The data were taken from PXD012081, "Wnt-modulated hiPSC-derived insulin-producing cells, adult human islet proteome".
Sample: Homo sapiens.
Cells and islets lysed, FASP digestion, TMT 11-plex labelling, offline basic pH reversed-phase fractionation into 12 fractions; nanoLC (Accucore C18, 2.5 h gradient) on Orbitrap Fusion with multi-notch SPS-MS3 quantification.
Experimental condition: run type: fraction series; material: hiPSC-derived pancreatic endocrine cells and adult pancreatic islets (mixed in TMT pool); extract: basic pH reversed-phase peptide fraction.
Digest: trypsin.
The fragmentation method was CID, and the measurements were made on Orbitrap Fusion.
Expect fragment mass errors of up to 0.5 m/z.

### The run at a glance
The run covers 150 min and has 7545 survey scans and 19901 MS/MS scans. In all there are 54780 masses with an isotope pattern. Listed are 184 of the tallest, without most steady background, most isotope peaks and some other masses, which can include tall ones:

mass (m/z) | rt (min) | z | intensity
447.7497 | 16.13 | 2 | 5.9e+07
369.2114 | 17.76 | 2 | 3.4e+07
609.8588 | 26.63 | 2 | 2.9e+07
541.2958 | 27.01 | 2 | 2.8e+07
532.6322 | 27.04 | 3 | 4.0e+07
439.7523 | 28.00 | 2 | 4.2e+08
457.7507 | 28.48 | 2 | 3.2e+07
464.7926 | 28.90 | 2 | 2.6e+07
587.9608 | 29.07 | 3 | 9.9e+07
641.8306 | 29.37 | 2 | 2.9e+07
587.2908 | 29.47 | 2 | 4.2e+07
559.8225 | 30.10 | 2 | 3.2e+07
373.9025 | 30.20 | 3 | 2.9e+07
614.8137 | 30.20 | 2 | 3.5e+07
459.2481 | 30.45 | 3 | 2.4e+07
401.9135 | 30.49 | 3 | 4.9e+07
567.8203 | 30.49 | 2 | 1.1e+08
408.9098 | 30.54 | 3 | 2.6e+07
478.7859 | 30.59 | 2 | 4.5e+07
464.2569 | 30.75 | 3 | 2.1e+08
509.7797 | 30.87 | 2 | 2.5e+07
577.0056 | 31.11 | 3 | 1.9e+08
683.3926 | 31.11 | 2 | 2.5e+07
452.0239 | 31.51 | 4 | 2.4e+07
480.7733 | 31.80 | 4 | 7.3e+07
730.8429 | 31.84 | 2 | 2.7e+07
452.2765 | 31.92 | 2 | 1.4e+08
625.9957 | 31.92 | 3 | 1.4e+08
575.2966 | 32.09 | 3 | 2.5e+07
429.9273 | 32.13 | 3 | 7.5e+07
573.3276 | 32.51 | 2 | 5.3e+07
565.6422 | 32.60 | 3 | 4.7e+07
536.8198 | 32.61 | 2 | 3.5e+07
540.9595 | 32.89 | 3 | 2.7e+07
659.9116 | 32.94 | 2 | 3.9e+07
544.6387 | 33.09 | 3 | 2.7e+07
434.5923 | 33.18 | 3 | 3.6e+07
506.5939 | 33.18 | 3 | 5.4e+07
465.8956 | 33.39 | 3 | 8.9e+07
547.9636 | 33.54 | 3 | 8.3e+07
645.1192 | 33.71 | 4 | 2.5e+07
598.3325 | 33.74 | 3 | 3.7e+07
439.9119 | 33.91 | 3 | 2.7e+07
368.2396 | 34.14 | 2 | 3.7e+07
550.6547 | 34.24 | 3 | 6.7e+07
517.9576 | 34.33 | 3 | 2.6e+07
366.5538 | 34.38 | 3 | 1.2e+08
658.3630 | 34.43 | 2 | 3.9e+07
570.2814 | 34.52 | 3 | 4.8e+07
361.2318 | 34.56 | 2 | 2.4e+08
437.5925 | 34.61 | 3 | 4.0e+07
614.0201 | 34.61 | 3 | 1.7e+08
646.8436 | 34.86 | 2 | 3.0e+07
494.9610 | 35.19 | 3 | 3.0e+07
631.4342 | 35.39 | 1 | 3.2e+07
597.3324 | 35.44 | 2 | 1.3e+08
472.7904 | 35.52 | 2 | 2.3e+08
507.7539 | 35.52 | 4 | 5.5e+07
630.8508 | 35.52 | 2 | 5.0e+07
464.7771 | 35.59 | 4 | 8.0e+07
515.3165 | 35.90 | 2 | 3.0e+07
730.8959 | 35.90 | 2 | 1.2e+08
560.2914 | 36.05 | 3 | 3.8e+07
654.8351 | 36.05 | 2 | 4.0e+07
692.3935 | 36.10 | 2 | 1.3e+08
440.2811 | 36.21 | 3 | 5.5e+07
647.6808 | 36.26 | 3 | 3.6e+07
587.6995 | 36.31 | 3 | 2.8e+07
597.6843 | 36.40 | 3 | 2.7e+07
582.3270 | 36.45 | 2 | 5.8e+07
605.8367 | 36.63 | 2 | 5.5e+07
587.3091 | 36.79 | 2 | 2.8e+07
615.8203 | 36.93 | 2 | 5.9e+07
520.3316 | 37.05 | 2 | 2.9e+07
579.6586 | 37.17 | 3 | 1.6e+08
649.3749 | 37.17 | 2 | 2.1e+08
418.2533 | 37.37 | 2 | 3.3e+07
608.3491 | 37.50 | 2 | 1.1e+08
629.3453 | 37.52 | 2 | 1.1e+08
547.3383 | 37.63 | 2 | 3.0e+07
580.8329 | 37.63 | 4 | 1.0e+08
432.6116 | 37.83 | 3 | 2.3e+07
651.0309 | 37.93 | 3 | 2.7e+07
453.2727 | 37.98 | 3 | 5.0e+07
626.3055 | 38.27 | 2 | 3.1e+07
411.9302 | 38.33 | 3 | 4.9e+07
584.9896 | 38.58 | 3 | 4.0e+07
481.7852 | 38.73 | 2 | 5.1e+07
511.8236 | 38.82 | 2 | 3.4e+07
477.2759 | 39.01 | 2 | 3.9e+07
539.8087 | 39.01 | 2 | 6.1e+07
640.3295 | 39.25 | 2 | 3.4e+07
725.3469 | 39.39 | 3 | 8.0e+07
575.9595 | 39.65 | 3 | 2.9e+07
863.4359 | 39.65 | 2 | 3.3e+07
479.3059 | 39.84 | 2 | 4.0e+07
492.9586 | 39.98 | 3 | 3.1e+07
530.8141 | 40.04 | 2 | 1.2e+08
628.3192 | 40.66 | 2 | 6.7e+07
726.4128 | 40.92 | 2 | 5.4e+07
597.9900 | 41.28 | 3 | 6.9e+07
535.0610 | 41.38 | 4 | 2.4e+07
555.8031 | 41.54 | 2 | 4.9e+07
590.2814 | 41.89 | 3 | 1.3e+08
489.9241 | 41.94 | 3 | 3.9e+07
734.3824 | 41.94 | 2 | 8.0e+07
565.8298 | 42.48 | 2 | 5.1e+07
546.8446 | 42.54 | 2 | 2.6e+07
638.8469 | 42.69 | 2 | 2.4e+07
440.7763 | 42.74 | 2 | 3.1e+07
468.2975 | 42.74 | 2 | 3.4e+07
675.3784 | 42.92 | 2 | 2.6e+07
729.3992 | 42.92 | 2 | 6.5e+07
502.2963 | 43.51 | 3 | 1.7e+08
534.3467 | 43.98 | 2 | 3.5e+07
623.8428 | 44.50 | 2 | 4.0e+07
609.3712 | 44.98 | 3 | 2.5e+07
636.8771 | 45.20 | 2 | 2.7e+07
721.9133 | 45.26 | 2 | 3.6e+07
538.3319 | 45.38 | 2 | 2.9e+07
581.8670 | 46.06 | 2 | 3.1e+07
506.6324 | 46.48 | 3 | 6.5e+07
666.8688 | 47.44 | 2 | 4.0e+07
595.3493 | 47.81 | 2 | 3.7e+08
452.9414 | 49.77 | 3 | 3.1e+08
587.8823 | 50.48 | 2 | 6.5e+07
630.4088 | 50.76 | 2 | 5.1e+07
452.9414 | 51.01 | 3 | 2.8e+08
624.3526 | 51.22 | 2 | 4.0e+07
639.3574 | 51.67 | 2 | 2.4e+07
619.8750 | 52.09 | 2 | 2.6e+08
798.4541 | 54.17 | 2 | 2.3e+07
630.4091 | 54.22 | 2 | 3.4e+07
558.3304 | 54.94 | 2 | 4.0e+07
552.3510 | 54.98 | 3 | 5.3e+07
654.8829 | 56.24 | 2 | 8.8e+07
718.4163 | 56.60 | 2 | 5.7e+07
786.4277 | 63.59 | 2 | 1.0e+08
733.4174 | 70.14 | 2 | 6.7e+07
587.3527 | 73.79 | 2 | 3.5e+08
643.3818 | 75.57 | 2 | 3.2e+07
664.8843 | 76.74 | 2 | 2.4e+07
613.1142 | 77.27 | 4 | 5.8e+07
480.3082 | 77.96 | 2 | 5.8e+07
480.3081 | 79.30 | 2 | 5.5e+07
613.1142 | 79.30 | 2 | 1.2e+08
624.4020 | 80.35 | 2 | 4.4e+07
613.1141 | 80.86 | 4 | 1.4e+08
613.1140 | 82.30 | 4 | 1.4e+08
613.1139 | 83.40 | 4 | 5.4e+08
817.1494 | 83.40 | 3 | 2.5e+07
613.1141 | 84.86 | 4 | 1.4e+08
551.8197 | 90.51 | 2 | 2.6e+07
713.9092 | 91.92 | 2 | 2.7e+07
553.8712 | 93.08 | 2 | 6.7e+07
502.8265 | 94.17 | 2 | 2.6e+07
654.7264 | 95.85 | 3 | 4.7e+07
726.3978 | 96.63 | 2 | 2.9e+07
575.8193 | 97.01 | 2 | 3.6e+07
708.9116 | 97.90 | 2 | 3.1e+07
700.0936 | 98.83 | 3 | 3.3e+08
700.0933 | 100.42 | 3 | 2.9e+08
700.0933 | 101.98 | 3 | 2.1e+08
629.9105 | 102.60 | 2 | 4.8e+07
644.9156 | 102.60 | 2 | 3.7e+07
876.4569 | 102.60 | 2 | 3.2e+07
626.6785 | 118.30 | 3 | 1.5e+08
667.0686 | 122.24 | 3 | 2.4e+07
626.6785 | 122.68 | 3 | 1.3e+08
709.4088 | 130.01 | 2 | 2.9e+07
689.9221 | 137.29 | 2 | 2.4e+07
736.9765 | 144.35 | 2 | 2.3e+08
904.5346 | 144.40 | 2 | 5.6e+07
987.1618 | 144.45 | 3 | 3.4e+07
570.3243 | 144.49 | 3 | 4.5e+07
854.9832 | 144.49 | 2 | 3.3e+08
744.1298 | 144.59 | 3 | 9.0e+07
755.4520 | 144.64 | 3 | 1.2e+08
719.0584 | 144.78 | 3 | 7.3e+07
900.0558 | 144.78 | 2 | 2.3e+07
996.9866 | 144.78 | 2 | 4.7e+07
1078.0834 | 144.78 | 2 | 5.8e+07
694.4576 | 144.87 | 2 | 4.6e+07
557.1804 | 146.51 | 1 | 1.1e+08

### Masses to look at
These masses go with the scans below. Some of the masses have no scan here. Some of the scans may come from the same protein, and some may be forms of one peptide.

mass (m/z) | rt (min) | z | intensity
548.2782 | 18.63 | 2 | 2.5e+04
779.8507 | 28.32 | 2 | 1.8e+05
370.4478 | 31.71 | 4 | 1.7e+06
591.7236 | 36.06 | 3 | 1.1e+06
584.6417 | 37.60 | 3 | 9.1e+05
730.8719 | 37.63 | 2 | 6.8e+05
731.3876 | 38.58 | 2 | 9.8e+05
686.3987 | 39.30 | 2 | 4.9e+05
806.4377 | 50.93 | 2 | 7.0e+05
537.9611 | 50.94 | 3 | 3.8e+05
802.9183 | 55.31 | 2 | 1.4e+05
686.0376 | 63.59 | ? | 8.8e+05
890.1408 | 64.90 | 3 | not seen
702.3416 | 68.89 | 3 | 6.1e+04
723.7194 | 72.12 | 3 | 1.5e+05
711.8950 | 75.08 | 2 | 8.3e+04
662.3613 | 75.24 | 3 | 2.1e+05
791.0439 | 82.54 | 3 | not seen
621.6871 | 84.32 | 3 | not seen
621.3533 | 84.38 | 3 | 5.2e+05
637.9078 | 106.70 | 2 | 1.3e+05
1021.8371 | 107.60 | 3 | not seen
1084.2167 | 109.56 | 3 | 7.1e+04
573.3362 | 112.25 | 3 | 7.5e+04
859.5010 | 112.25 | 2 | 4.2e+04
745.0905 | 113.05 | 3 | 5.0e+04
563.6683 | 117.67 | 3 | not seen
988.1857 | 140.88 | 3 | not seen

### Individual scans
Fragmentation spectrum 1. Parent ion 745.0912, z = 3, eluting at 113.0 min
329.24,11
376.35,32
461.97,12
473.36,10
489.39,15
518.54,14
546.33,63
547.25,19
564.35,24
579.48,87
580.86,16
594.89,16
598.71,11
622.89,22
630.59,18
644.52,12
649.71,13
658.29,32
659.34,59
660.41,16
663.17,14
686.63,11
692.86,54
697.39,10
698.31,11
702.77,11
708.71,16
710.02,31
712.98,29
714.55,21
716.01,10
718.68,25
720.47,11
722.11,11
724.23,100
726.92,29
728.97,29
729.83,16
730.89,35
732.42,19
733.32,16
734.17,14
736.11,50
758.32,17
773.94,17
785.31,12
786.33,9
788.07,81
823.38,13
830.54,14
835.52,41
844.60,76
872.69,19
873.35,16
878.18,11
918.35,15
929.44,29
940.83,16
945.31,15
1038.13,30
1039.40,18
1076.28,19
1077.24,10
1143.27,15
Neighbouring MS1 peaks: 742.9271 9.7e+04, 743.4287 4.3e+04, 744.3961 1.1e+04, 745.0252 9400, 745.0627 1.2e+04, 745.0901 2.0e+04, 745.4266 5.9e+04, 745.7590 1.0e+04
Shortlist:
  [TMT6plex]-GRVFANAPDSAC[Carbamidomethyl]VIGLK[TMT6plex] 99%
Peaks accounted for:
y1 376.35
b7++ 473.36
y2 489.39
y3 546.33
y3 isotope 547.25
b9++ 579.48
b10++ 622.89
b11++ 658.29
y4 659.34
y4 isotope 660.41
y5 758.32
b13++ 788.07
b14-H2O++ 835.52
b14++ 844.60
y6 918.35
b16++ 929.44
b7 945.31

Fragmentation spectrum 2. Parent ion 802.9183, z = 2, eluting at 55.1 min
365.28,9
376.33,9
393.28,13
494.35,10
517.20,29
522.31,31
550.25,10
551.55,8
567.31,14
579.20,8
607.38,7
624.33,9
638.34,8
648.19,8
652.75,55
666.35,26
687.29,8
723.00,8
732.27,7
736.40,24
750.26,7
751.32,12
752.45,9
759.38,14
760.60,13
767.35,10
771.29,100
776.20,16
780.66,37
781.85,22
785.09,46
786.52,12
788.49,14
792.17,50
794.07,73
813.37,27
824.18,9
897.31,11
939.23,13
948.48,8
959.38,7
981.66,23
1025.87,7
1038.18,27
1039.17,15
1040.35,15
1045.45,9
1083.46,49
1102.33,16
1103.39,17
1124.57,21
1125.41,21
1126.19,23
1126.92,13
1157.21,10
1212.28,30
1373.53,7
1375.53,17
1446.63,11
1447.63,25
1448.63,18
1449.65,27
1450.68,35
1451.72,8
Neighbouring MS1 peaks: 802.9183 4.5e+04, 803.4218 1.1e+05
Shortlist:
  [TMT6plex]-YEGSFPAGPPPTR 99%
Peaks accounted for:
a1 365.28
b1 393.28
a2 494.35
b2 522.31
y5-NH3 550.25
y5 567.31
b3 579.20
y6 624.33
a4 638.34
b4-H2O 648.19
b4 666.35
y8 792.17
precursor-H2O++ 794.07
b5 813.37
y9 939.23
y11 1083.46

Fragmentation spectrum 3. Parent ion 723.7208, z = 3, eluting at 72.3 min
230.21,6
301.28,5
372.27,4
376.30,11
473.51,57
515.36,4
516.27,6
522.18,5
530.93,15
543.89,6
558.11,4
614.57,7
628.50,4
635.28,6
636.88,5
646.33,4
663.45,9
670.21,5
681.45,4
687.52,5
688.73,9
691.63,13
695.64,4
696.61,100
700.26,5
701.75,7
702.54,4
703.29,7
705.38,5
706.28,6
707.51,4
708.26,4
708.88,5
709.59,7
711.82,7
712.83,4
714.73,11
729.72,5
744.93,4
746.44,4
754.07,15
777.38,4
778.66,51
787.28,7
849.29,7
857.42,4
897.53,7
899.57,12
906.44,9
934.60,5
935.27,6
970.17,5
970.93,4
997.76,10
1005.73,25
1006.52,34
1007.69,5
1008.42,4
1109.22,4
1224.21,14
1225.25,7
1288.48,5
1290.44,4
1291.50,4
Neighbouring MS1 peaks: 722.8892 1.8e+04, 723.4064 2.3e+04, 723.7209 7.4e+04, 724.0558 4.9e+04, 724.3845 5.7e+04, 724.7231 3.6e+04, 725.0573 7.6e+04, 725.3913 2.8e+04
Shortlist:
  [TMT6plex]-AASGFN[Deamidated]AMEDAQTLRK[TMT6plex] 98%
Peaks accounted for:
b1 301.28
b2 372.27
y1 376.30
y6++ 473.51
y2-NH3 515.36
b4 516.27
y7++ 530.93
y3-NH3 628.50
b5 663.45
y10++ 696.61
y4 746.44
y11++ or b13-H2O++ 754.07
b6 778.66
b15++ 897.53
y14++ 899.57
y15++ 935.27

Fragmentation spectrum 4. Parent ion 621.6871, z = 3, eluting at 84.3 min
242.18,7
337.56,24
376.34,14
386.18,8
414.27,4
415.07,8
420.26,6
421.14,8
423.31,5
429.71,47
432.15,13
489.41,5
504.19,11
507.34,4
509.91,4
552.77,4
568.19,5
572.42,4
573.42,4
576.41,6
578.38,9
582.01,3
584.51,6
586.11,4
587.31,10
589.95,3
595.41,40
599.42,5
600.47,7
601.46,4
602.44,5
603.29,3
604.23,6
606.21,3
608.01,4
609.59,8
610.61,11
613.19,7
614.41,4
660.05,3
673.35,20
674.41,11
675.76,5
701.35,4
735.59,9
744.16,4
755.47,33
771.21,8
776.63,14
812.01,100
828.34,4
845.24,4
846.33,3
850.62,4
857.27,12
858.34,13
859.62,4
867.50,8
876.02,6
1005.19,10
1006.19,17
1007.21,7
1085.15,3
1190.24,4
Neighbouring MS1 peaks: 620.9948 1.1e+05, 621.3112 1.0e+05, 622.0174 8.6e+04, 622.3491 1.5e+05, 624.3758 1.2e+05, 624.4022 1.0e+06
Shortlist:
  [TMT6plex]-IGTVTSGC[Carbamidomethyl]PSPSLK[TMT6plex] picked at isotope +1 99%
Peaks accounted for:
y4++ 337.56
y1 376.34
b7++ 423.31
y6++ or b11+++ 429.71
y2 489.41
y3 576.41
b10++ 595.41
y4 673.35
y4 isotope 674.41
b5 701.35
b7 845.24
y6 857.27
b8 1005.19

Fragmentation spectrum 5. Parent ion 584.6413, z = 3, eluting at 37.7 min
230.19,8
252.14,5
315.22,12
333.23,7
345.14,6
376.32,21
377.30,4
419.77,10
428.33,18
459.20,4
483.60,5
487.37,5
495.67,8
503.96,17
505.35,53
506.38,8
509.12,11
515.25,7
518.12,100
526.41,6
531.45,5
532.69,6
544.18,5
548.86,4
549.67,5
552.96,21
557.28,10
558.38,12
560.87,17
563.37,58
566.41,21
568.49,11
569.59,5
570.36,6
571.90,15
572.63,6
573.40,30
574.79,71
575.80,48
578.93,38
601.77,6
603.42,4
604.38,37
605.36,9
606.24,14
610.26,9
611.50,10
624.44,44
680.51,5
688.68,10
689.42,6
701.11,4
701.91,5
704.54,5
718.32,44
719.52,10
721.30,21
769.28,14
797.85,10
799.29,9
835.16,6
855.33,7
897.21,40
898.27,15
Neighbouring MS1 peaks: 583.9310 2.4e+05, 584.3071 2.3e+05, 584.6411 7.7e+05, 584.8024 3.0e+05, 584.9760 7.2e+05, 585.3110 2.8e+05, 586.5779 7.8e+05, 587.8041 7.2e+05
Shortlist:
  [TMT6plex]-DNFYQHNVEK[TMT6plex] 99%
Peaks accounted for:
b1 345.14
y1 376.32
y1 isotope 377.30
y5++ 428.33
b2 459.20
y2 505.35
y2 isotope 506.38
b6++ 518.12
b7++ 574.79
precursor-H2O+++ 578.93
y3 604.38
y3 isotope 605.36
b3 606.24
b8++ 624.44
b9++ 688.68
y9++ 704.54
y4 718.32
b4 769.28
y5 855.33
b5 897.21
b5 isotope 898.27

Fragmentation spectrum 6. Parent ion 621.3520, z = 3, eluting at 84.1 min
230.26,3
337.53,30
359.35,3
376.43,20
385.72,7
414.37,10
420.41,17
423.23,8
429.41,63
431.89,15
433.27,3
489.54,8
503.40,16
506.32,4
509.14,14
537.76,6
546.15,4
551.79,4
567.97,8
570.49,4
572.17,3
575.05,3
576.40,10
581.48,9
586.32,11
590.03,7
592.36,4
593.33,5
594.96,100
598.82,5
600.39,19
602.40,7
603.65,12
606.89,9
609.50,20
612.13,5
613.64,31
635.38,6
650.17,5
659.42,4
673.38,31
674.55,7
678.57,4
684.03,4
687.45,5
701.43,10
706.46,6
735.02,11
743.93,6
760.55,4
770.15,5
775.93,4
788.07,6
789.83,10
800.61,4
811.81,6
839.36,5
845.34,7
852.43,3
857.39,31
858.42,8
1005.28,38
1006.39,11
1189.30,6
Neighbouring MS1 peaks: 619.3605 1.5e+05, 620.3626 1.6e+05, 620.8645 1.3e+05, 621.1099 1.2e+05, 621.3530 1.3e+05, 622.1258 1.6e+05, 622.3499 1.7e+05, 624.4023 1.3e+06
Shortlist:
  [TMT6plex]-IGTVTSGC[Carbamidomethyl]PSPSLK[TMT6plex] 99%
Peaks accounted for:
y4++ 337.53
y1 376.43
b7-H2O++ 414.37
b7++ 423.23
y6++ 429.41
y2 489.54
b8++ 503.40
y7++ 509.14
y8++ 537.76
b9++ 551.79
y3 576.40
y9++ 581.48
b10-H2O++ 586.32
b10++ 594.96
b4 600.39
y4 673.38
y4 isotope 674.55
b12++ 687.45
b5 701.43
b13-H2O++ 735.02
b13++ 743.93
b7 845.34
y6 857.39
y6 isotope 858.42
b8 1005.28
b8 isotope 1006.39

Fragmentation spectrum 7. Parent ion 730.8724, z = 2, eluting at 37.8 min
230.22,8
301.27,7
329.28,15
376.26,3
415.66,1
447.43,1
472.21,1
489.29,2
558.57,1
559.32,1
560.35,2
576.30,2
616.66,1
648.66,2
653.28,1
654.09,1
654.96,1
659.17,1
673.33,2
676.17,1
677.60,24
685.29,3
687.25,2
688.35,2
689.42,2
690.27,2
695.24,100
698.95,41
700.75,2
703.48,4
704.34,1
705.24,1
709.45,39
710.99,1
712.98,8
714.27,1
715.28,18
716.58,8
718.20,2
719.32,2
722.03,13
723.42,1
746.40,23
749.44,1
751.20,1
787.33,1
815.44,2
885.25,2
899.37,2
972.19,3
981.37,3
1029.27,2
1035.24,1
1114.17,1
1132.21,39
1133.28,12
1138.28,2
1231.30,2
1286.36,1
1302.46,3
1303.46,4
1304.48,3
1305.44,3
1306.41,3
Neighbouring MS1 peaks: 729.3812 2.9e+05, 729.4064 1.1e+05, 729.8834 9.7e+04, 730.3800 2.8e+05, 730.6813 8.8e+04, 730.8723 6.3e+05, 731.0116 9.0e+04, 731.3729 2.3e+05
Shortlist:
  [TMT6plex]-VPSSDGLSGPC[Carbamidomethyl]R 99%
Peaks accounted for:
a1 301.27
b1 329.28
y4 489.29
y6 689.42
b5 715.28
precursor-H2O++ 722.03
y7 746.40
b7 885.25
b8 972.19
y11 1132.21
y11 isotope 1133.28

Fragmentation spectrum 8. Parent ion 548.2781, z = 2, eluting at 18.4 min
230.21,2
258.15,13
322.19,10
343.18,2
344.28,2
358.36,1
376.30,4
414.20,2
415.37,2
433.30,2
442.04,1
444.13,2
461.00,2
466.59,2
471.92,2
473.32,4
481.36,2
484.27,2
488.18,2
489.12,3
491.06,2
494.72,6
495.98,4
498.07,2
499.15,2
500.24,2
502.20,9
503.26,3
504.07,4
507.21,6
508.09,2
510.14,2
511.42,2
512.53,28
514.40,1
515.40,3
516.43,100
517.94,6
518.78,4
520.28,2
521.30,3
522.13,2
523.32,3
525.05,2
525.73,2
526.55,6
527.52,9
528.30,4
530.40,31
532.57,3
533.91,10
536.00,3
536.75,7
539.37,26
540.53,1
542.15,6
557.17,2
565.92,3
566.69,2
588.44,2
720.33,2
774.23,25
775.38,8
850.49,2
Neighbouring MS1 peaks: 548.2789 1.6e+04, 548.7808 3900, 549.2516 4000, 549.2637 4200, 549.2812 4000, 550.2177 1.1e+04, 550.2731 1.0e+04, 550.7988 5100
Shortlist:
  [TMT6plex]-QMVADM[Oxidation]R 85%
Peaks accounted for:
y2 322.19
b2 489.12
precursor-H2O++ 539.37
b5 774.23
b5 isotope 775.38

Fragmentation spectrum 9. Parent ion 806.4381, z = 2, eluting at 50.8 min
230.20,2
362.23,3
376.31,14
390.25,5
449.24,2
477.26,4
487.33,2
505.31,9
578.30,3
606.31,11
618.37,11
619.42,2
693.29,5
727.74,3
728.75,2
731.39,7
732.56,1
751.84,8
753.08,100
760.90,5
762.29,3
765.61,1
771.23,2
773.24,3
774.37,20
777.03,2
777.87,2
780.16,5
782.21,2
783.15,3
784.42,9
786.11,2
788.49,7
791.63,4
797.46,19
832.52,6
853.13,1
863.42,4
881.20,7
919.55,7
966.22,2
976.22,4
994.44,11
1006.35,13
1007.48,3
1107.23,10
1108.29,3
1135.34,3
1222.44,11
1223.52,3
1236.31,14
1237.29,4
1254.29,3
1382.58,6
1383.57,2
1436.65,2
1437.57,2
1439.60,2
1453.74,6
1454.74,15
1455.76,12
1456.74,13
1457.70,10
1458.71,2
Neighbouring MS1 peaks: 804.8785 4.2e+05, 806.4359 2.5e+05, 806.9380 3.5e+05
Shortlist:
  [TMT6plex]-C[Carbamidomethyl]SESSTLLEK[TMT6plex] 99%
Peaks accounted for:
a1 362.23
y1 376.31
b1 390.25
a2 449.24
b2 477.26
y2 505.31
a3 578.30
b3 606.31
y3 618.37
y3 isotope 619.42
b4 693.29
y4 731.39
y4 isotope 732.56
b5-H2O 762.29
b5 780.16
precursor-H2O++ 797.46
y5 832.52
b6-H2O 863.42
b6 881.20
y6 919.55
b7 994.44
y7 1006.35
y7 isotope 1007.48
b8 1107.23
b8 isotope 1108.29
y9 1222.44
y9 isotope 1223.52
b9 1236.31
b9 isotope 1237.29

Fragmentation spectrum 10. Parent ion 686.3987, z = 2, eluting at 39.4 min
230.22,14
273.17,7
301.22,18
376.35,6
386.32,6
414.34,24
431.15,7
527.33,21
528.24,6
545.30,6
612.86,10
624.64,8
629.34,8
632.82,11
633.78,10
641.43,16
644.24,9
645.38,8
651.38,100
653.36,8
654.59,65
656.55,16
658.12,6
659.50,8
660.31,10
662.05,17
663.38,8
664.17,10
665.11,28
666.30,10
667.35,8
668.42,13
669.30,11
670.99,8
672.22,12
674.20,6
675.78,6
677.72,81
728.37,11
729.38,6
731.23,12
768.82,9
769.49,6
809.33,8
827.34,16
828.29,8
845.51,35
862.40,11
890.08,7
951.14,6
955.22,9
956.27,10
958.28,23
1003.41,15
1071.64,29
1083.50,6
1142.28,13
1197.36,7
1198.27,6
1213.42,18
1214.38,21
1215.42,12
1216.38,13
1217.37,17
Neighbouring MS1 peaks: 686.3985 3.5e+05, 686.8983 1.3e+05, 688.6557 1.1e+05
Shortlist:
  [TMT6plex]-ALINSVQQNR 99%
Peaks accounted for:
a1 273.17
b1 301.22
a2 386.32
b2 414.34
y4 545.30
b4 641.43
y5 644.24
precursor-H2O++ 677.72
b5 728.37
b5 isotope 729.38
y6 731.23
b6 or y7-H2O 827.34
y7 845.51
y8 958.28
y9 1071.64
b8 1083.50

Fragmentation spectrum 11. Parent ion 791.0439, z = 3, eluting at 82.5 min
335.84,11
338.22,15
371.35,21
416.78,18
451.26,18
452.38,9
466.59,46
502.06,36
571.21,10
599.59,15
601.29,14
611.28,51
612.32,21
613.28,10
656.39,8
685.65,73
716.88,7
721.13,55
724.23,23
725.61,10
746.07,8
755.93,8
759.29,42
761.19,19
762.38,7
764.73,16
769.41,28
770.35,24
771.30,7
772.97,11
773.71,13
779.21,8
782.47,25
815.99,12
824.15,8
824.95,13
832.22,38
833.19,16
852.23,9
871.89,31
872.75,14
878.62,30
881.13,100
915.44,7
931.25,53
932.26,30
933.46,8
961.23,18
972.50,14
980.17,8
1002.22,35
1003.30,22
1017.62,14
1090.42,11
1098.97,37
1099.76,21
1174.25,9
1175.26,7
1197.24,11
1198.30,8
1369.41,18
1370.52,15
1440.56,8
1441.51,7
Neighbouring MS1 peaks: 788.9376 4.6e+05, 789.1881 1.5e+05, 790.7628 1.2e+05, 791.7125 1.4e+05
Shortlist:
  [TMT6plex]-GTNVC[Carbamidomethyl]AVAN[Deamidated]GGC[Carbamidomethyl]QQLC[Carbamidomethyl]LYR 75%
  [TMT6plex]-GTNVC[Carbamidomethyl]AVANGGC[Carbamidomethyl]Q[Deamidated]QLC[Carbamidomethyl]LYR 10%
Too few site-determining ions to place the modification firmly.
Peaks accounted for (best match):
b3 502.06
y9++ 599.59
b4 601.29
y4 611.28
y4 isotope 612.32
y11++ 685.65
y12++ 721.13
y5 724.23
b5 761.19
b5 isotope 762.38
b14++ 824.15
b6 832.22
b6 isotope 833.19
y6 852.23
b15-H2O++ 871.89
b15++ 881.13
b7 931.25
b7 isotope 932.26
b16++ 961.23
y7 980.17
b8 1002.22
b8 isotope 1003.30
b17++ 1017.62
b18++ 1098.97
b10 1174.25
b10 isotope 1175.26
y9 1197.24
y9 isotope 1198.30
y11 1369.41
y11 isotope 1370.52
y12 1440.56
y12 isotope 1441.51

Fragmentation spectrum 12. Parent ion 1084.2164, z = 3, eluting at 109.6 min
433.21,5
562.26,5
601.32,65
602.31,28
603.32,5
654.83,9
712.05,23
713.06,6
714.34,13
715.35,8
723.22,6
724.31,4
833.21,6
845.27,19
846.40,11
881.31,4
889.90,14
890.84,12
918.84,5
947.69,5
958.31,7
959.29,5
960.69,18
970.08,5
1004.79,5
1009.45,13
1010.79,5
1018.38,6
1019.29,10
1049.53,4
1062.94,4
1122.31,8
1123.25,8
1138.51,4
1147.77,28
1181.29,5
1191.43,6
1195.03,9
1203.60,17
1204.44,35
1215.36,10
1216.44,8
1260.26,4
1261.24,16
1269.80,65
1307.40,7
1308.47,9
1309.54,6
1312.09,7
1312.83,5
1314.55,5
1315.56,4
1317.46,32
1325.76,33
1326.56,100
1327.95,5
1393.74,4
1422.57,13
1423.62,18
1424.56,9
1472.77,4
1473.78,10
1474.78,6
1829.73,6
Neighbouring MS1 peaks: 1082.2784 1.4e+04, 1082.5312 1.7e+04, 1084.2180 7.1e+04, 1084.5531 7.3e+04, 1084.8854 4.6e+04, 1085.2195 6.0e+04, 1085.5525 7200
Shortlist:
  [TMT6plex]-GGPPGQFHDNAN[Deamidated]GGQNGTVQEIMIPAGK[TMT6plex] 30%
  [TMT6plex]-GGPPGQ[Deamidated]FHDNANGGQNGTVQEIMIPAGK[TMT6plex] 25%
  [TMT6plex]-GGPPGQFHDN[Deamidated]ANGGQNGTVQEIMIPAGK[TMT6plex] 25%
Too few site-determining ions to place the modification firmly.
Peaks accounted for (best match):
y2 433.21
y4 601.32
y4 isotope 602.31
b12++ 712.05
y5 714.34
y5 isotope 715.35
b6 723.22
y6 845.27
y6 isotope 846.40
b16++ 889.90
b17++ 918.84
b19-H2O++ 1009.45
b19++ 1018.38
y20++ or b9 1122.31
b22-NH3++ or b22-H2O++ 1195.03
b22++ 1203.60
b11 1307.40
y10 1314.55
y10 isotope 1315.56
b24++ 1325.76
b12 1422.57
y12 1472.77
y27-H2O++ 1473.78

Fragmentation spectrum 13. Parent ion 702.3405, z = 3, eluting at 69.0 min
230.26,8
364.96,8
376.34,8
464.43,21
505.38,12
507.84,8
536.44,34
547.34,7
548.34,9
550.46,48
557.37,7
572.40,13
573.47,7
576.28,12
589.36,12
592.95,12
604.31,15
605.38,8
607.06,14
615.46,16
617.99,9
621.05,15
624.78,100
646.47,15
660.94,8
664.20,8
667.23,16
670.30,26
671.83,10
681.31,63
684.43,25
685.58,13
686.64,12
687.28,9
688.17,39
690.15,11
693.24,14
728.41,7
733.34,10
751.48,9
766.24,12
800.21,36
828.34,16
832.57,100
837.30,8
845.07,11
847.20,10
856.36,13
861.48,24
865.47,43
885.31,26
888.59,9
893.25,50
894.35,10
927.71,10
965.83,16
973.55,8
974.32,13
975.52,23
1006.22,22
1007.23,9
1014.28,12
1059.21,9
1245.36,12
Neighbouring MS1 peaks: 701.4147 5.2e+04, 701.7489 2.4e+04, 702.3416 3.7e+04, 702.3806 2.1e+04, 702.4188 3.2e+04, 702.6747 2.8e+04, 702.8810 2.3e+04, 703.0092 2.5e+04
Shortlist:
  [TMT6plex]-FQAEC[Carbamidomethyl]PHLC[Carbamidomethyl]ETSLAGR 99%
Peaks accounted for:
b2 505.38
a3 548.34
b7++ 550.46
y10++ 572.40
b3 576.28
y6 604.31
b8++ 607.06
y11++ 621.05
b4-H2O or b9++ 687.28
b4-NH3 688.17
y7 733.34
b10++ 751.48
y8 893.25
y8 isotope 894.35
b15++ 965.83
y9 1006.22
y9 isotope 1007.23

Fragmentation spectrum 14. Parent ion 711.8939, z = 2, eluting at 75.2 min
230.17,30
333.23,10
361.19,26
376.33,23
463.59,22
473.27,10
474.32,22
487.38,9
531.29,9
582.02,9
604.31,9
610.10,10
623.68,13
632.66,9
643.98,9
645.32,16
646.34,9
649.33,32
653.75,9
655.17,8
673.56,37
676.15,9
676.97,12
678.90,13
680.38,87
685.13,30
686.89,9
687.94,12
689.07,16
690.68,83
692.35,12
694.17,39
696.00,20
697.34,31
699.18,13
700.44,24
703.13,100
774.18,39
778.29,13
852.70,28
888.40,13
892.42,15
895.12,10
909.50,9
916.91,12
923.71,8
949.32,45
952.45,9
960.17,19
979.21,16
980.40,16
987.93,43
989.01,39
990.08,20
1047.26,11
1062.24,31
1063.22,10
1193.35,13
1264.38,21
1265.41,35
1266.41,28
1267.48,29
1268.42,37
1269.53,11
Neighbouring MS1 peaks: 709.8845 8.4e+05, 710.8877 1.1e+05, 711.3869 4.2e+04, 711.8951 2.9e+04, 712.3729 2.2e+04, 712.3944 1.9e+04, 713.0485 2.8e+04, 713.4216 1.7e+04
Shortlist:
  [TMT6plex]-MLGNEWSK[TMT6plex] 99%
Peaks accounted for:
a1 333.23
b1 361.19
y1 376.33
b2 474.32
b3 531.29
b4 645.32
b4 isotope 646.34
y3 649.33
precursor-H2O++ 703.13
b5 774.18
y4 778.29
y5 892.42
y6 949.32
y7 1062.24
y7 isotope 1063.22

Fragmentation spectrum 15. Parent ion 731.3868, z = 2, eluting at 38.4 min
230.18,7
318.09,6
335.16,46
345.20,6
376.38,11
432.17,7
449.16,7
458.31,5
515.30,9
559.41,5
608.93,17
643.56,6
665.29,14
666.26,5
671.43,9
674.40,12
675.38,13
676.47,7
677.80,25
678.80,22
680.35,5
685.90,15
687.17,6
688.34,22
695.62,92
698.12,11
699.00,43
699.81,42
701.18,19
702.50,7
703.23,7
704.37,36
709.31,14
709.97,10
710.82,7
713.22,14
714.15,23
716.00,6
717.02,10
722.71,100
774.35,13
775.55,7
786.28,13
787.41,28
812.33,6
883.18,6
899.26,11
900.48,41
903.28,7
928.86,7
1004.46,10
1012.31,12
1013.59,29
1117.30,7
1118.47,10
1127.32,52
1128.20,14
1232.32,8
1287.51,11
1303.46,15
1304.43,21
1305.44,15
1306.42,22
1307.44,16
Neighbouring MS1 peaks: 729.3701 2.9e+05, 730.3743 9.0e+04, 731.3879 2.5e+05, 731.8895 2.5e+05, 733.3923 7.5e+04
Shortlist:
  [TMT6plex]-NNTQ[Deamidated]VLINC[Carbamidomethyl]R 98%
Peaks accounted for:
y2-NH3 318.09
y2 335.16
y3-NH3 432.17
y3 449.16
b2 458.31
b3 559.41
b4-NH3 671.43
y5 675.38
y5 isotope 676.47
b4 688.34
precursor-H2O++ 722.71
y6 774.35
y6 isotope 775.55
b5 787.41
b6 900.48
y8 1004.46
b7 1013.59
y9 1118.47
b9 1287.51

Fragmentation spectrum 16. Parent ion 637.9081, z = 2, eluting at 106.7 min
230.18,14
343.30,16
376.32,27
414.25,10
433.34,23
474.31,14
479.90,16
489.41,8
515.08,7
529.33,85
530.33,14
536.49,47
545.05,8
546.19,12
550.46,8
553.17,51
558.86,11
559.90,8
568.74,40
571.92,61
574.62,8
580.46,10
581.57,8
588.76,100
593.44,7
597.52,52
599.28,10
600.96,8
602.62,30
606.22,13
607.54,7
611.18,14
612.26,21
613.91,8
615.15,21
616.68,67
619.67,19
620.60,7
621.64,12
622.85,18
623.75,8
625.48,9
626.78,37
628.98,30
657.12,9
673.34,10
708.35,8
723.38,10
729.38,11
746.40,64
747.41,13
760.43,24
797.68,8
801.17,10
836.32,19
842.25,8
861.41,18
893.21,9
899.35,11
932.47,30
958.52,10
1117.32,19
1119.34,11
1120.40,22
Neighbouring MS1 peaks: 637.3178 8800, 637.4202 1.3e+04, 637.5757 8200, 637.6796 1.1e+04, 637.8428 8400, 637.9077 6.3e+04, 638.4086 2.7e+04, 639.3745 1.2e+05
Shortlist:
  [TMT6plex]-LADSLIGK[TMT6plex] 55%
  [TMT6plex]-LADISLGK[TMT6plex] 40%
The fragments do not clearly separate these candidates.
Peaks accounted for (best match):
b1 343.30
y1 376.32
b2 414.25
y2 433.34
b3 529.33
b3 isotope 530.33
y3 546.19
precursor-H2O++ 628.98
b5 729.38
y5 746.40
y5 isotope 747.41
y6 861.41
b7 899.35
y7 932.47

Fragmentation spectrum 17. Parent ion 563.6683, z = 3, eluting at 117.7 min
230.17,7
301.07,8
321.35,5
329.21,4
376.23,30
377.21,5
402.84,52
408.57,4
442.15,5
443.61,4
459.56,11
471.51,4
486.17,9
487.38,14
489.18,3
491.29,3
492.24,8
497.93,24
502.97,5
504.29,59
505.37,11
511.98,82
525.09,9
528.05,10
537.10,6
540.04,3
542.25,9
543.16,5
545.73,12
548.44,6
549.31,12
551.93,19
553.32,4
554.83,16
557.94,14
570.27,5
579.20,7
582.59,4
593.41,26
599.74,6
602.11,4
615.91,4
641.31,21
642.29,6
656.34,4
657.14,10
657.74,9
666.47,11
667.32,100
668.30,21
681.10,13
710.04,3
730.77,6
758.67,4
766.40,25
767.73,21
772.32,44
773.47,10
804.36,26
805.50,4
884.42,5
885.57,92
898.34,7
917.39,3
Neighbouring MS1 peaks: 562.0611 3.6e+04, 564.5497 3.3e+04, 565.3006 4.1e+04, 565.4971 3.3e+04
Shortlist:
  [TMT6plex]-VLQAMLHYQK[TMT6plex] 99%
Peaks accounted for:
b1 329.21
y1 376.23
y1 isotope 377.21
y4++ 402.84
y5++ 459.56
y2-H2O 486.17
y2 504.29
y2 isotope 505.37
b7++ 511.98
y6++ 525.09
a3 542.25
b3-NH3 553.32
precursor-H2O+++ 557.94
b3 570.27
b8++ 593.41
b4 641.31
b4 isotope 642.29
b9++ 657.74
y3 667.32
y3 isotope 668.30
y9++ 681.10
b5 772.32
b5 isotope 773.47
y4 804.36
y4 isotope 805.50
b6 885.57
y5 917.39

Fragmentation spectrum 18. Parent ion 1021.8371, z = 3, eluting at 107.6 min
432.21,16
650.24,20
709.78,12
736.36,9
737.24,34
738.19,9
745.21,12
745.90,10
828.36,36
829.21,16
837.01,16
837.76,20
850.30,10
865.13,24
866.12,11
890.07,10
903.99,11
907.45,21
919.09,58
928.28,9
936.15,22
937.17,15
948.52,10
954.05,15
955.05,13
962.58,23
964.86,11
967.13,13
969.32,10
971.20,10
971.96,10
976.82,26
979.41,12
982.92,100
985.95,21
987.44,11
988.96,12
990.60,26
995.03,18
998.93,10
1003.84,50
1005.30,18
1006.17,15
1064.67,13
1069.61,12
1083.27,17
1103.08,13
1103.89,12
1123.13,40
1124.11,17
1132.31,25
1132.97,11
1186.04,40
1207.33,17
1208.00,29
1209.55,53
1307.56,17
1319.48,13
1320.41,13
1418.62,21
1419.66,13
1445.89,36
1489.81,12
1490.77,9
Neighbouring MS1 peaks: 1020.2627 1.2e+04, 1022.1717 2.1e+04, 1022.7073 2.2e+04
Shortlist:
  [TMT6plex]-QGYSANN[Deamidated]GTPVVATTYSVSAQSSMSGIR 85%
Peaks accounted for:
y4 432.21
y6 650.24
b5 736.36
y7 737.24
y7 isotope 738.19
b6 850.30
y8 865.13
y8 isotope 866.12
b16-H2O++ 919.09
y9 936.15
y9 isotope 937.17
y19++ or b17++ 971.20
b8-NH3 or y10-H2O 1005.30
b19++ 1064.67
b9 1123.13
b9 isotope 1124.11
b22++ 1207.33
y12 1209.55
b24-H2O++ 1307.56
b11 1319.48
b11 isotope 1320.41
b12 1418.62
b12 isotope 1419.66
b13 1489.81
b13 isotope 1490.77

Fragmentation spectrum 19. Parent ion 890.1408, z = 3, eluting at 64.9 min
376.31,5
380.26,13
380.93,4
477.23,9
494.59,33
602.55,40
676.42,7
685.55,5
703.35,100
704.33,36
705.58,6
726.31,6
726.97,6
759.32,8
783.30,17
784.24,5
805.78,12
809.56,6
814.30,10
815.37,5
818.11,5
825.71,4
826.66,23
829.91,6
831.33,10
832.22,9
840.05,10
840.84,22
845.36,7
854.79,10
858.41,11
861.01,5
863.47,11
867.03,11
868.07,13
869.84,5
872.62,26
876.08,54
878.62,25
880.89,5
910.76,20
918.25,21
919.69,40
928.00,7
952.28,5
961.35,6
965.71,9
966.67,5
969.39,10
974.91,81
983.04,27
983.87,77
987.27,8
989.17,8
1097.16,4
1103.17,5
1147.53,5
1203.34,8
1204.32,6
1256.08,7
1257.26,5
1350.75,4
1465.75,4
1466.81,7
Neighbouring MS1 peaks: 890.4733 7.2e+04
Shortlist:
  [TMT6plex]-GK[TMT6plex]DLDTDFTNNASQPETK[TMT6plex] 99%
Peaks accounted for:
y1 376.31
b3++ 380.26
y2 477.23
b5++ 494.59
b7++ 602.55
y4 703.35
y4 isotope 704.33
b9++ 726.31
b3 759.32
b10++ 783.30
y5-NH3 814.30
y5-NH3 isotope 815.37
y5 831.33
b11++ 840.84
b12-H2O++ 867.03
b4 872.62
b12++ 876.08
b13-H2O++ or b13-NH3++ 910.76
y6 918.25
b13++ 919.69
b5-H2O 969.39
b14-H2O++ or b14-NH3++ 974.91
b14++ 983.87
b8 1350.75
y11 1465.75

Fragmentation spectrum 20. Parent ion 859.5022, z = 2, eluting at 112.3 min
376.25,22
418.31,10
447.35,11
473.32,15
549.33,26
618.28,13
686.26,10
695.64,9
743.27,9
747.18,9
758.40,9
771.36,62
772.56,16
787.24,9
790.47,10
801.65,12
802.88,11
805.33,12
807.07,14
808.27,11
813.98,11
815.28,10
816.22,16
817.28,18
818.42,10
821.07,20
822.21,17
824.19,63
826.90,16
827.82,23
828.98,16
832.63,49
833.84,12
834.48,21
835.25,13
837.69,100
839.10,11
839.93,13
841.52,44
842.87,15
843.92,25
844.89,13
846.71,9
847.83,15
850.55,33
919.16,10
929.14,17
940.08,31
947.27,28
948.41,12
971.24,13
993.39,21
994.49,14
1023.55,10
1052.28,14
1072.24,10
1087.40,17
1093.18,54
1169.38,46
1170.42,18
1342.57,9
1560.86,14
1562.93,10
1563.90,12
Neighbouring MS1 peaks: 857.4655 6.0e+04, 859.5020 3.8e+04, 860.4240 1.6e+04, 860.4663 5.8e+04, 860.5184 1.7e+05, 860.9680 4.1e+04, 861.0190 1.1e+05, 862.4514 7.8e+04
Shortlist:
  [TMT6plex]-STMPTSLPNLAK[TMT6plex] 99%
Peaks accounted for:
y1 376.25
b2 418.31
y2 447.35
b3 549.33
a4 618.28
b5 747.18
y5 771.36
b6-H2O 816.22
b6 834.48
precursor-H2O++ 850.55
b7 947.27
b7 isotope 948.41
y9 1169.38
y9 isotope 1170.42
b11 1342.57

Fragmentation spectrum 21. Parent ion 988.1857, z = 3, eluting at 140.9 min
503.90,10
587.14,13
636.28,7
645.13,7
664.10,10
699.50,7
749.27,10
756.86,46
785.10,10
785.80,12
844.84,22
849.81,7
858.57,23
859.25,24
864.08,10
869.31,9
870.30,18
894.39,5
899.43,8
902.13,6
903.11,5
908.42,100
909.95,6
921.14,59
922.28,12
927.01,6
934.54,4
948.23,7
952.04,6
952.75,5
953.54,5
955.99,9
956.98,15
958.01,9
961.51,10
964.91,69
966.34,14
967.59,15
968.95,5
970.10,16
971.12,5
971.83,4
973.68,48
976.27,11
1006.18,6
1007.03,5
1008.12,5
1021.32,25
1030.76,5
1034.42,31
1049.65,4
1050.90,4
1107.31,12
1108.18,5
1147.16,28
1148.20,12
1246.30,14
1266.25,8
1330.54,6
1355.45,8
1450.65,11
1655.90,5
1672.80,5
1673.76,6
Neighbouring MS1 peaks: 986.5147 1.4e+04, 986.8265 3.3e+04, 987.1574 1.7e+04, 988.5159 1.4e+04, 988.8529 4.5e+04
Shortlist:
  [TMT6plex]-K[TMT6plex]PSVPETEADGFVLLGDTTDEQR 99%
Peaks accounted for:
b1 587.14
b8++ 664.10
y6 749.27
b10++ 756.86
b11++ 785.80
b12-H2O++ 849.81
b12++ 859.25
y7 864.08
b4 870.30
b13-H2O++ 899.43
b13++ 908.42
y8 921.14
y8 isotope 922.28
b14-H2O++ 955.99
b14++ 964.91
b5 967.59
b15++ 1021.32
y9 1034.42
b17++ 1107.31
y10 1147.16
y10 isotope 1148.20
y11 1246.30
b20++ 1266.25
b21++ 1330.54
y13 1450.65

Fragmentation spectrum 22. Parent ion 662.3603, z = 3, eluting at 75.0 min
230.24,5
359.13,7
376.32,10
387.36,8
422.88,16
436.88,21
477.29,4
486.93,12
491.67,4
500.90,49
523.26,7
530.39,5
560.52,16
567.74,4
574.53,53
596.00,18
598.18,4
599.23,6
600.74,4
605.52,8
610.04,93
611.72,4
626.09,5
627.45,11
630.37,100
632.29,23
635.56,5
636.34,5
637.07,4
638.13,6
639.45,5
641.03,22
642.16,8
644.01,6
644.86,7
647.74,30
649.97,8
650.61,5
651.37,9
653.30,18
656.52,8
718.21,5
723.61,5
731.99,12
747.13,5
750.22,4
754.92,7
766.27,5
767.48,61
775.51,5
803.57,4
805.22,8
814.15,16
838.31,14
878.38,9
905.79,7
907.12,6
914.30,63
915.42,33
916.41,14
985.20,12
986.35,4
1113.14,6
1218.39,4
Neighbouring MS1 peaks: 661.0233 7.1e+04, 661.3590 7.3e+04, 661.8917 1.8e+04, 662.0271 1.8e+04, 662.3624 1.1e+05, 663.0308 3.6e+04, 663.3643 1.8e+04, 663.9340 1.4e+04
Shortlist:
  [TMT6plex]-EK[TMT6plex]GVQFAPFSTC[Carbamidomethyl]R 99%
Peaks accounted for:
b1 359.13
b3++ 387.36
b4++ 436.88
b5++ 500.90
y4 523.26
b6++ 574.53
b7++ 610.04
y5-NH3 653.30
b9++ 731.99
y6 767.48
b10++ 775.51
y12++ 814.15
y7 838.31
y8 985.20
y8 isotope 986.35

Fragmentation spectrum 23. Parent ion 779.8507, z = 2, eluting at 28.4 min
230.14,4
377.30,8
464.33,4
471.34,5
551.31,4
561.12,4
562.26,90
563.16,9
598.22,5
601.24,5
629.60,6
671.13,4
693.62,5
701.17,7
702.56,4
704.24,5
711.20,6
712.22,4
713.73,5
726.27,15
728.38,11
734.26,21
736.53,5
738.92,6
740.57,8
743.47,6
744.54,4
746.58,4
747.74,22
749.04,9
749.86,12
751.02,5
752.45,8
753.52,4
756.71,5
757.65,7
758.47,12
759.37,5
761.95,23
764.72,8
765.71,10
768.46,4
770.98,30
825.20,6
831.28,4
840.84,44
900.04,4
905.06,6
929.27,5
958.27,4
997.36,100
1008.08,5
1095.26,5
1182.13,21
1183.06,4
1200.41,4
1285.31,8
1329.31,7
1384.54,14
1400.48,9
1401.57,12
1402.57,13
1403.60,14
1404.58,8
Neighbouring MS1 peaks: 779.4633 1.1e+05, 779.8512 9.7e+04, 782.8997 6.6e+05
Shortlist:
  [TMT6plex]-FSSC[Carbamidomethyl]NGDC[Carbamidomethyl]GAVR 99%
Peaks accounted for:
b1 377.30
b2 464.33
b3 551.31
y5 562.26
y5 isotope 563.16
b4 711.20
y7 734.26
precursor-H2O++ 770.98
b5 825.20
y8-NH3 831.28
b7 997.36
b10 1285.31
b11 1384.54

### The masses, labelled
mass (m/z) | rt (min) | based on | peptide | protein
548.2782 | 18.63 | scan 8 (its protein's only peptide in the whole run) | [TMT6plex]-QMVADM[Oxidation]R | SETD1A (rests on one peptide)
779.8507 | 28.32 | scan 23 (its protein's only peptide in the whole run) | [TMT6plex]-FSSC[Carbamidomethyl]NGDC[Carbamidomethyl]GAVR | THSD7A (rests on one peptide)
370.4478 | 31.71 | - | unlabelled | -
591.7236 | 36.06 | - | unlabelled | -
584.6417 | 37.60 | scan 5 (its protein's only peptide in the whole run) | [TMT6plex]-DNFYQHNVEK[TMT6plex] | PARG (rests on one peptide)
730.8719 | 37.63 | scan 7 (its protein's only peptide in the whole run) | [TMT6plex]-VPSSDGLSGPC[Carbamidomethyl]R | R3HCC1 (rests on one peptide)
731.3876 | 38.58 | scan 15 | [TMT6plex]-NNTQ[Deamidated]VLINC[Carbamidomethyl]R | SNRPD2
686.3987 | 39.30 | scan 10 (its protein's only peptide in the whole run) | [TMT6plex]-ALINSVQQNR | NSMCE4A (rests on one peptide)
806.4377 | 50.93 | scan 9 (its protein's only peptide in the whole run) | [TMT6plex]-C[Carbamidomethyl]SESSTLLEK[TMT6plex] | DCLK2 (rests on one peptide)
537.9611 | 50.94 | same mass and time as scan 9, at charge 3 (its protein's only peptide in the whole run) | [TMT6plex]-C[Carbamidomethyl]SESSTLLEK[TMT6plex] | DCLK2 (rests on one peptide)
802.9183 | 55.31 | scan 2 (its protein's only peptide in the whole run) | [TMT6plex]-YEGSFPAGPPPTR | AJUBA (rests on one peptide)
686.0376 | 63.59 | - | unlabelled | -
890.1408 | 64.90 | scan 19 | [TMT6plex]-GK[TMT6plex]DLDTDFTNNASQPETK[TMT6plex] | CPD
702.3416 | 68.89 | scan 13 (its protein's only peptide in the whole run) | [TMT6plex]-FQAEC[Carbamidomethyl]PHLC[Carbamidomethyl]ETSLAGR | DUSP9 (rests on one peptide)
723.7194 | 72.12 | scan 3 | [TMT6plex]-AASGFN[Deamidated]AMEDAQTLRK[TMT6plex] | ANXA4
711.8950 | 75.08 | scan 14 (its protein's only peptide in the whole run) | [TMT6plex]-MLGNEWSK[TMT6plex] | HMG20A (rests on one peptide)
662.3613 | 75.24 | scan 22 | [TMT6plex]-EK[TMT6plex]GVQFAPFSTC[Carbamidomethyl]R | AGPS
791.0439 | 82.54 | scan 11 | [TMT6plex]-GTNVC[Carbamidomethyl]AVAN[Deamidated]GGC[Carbamidomethyl]QQLC[Carbamidomethyl]LYR (site uncertain) | LRP1
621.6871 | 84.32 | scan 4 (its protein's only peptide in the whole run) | [TMT6plex]-IGTVTSGC[Carbamidomethyl]PSPSLK[TMT6plex] picked at isotope +1 | AMT (rests on one peptide)
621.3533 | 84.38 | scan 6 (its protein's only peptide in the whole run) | [TMT6plex]-IGTVTSGC[Carbamidomethyl]PSPSLK[TMT6plex] | AMT (rests on one peptide)
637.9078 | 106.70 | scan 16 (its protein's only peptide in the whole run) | [TMT6plex]-LADSLIGK[TMT6plex] (uncertain) | SPIN4, if the peptide is right (rests on one peptide)
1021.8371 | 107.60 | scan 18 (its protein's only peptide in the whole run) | [TMT6plex]-QGYSANN[Deamidated]GTPVVATTYSVSAQSSMSGIR | NUDT3 (rests on one peptide)
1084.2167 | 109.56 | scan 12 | [TMT6plex]-GGPPGQFHDNAN[Deamidated]GGQNGTVQEIMIPAGK[TMT6plex] (only a guess) | KHSRP, if the peptide is right
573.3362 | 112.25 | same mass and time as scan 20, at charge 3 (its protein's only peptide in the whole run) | [TMT6plex]-STMPTSLPNLAK[TMT6plex] | NOTCH2 (rests on one peptide)
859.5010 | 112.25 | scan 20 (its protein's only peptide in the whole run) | [TMT6plex]-STMPTSLPNLAK[TMT6plex] | NOTCH2 (rests on one peptide)
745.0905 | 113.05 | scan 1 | [TMT6plex]-GRVFANAPDSAC[Carbamidomethyl]VIGLK[TMT6plex] | PFKL
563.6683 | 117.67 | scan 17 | [TMT6plex]-VLQAMLHYQK[TMT6plex] | DAAM1
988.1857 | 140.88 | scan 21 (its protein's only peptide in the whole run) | [TMT6plex]-K[TMT6plex]PSVPETEADGFVLLGDTTDEQR | UMAD1 (rests on one peptide)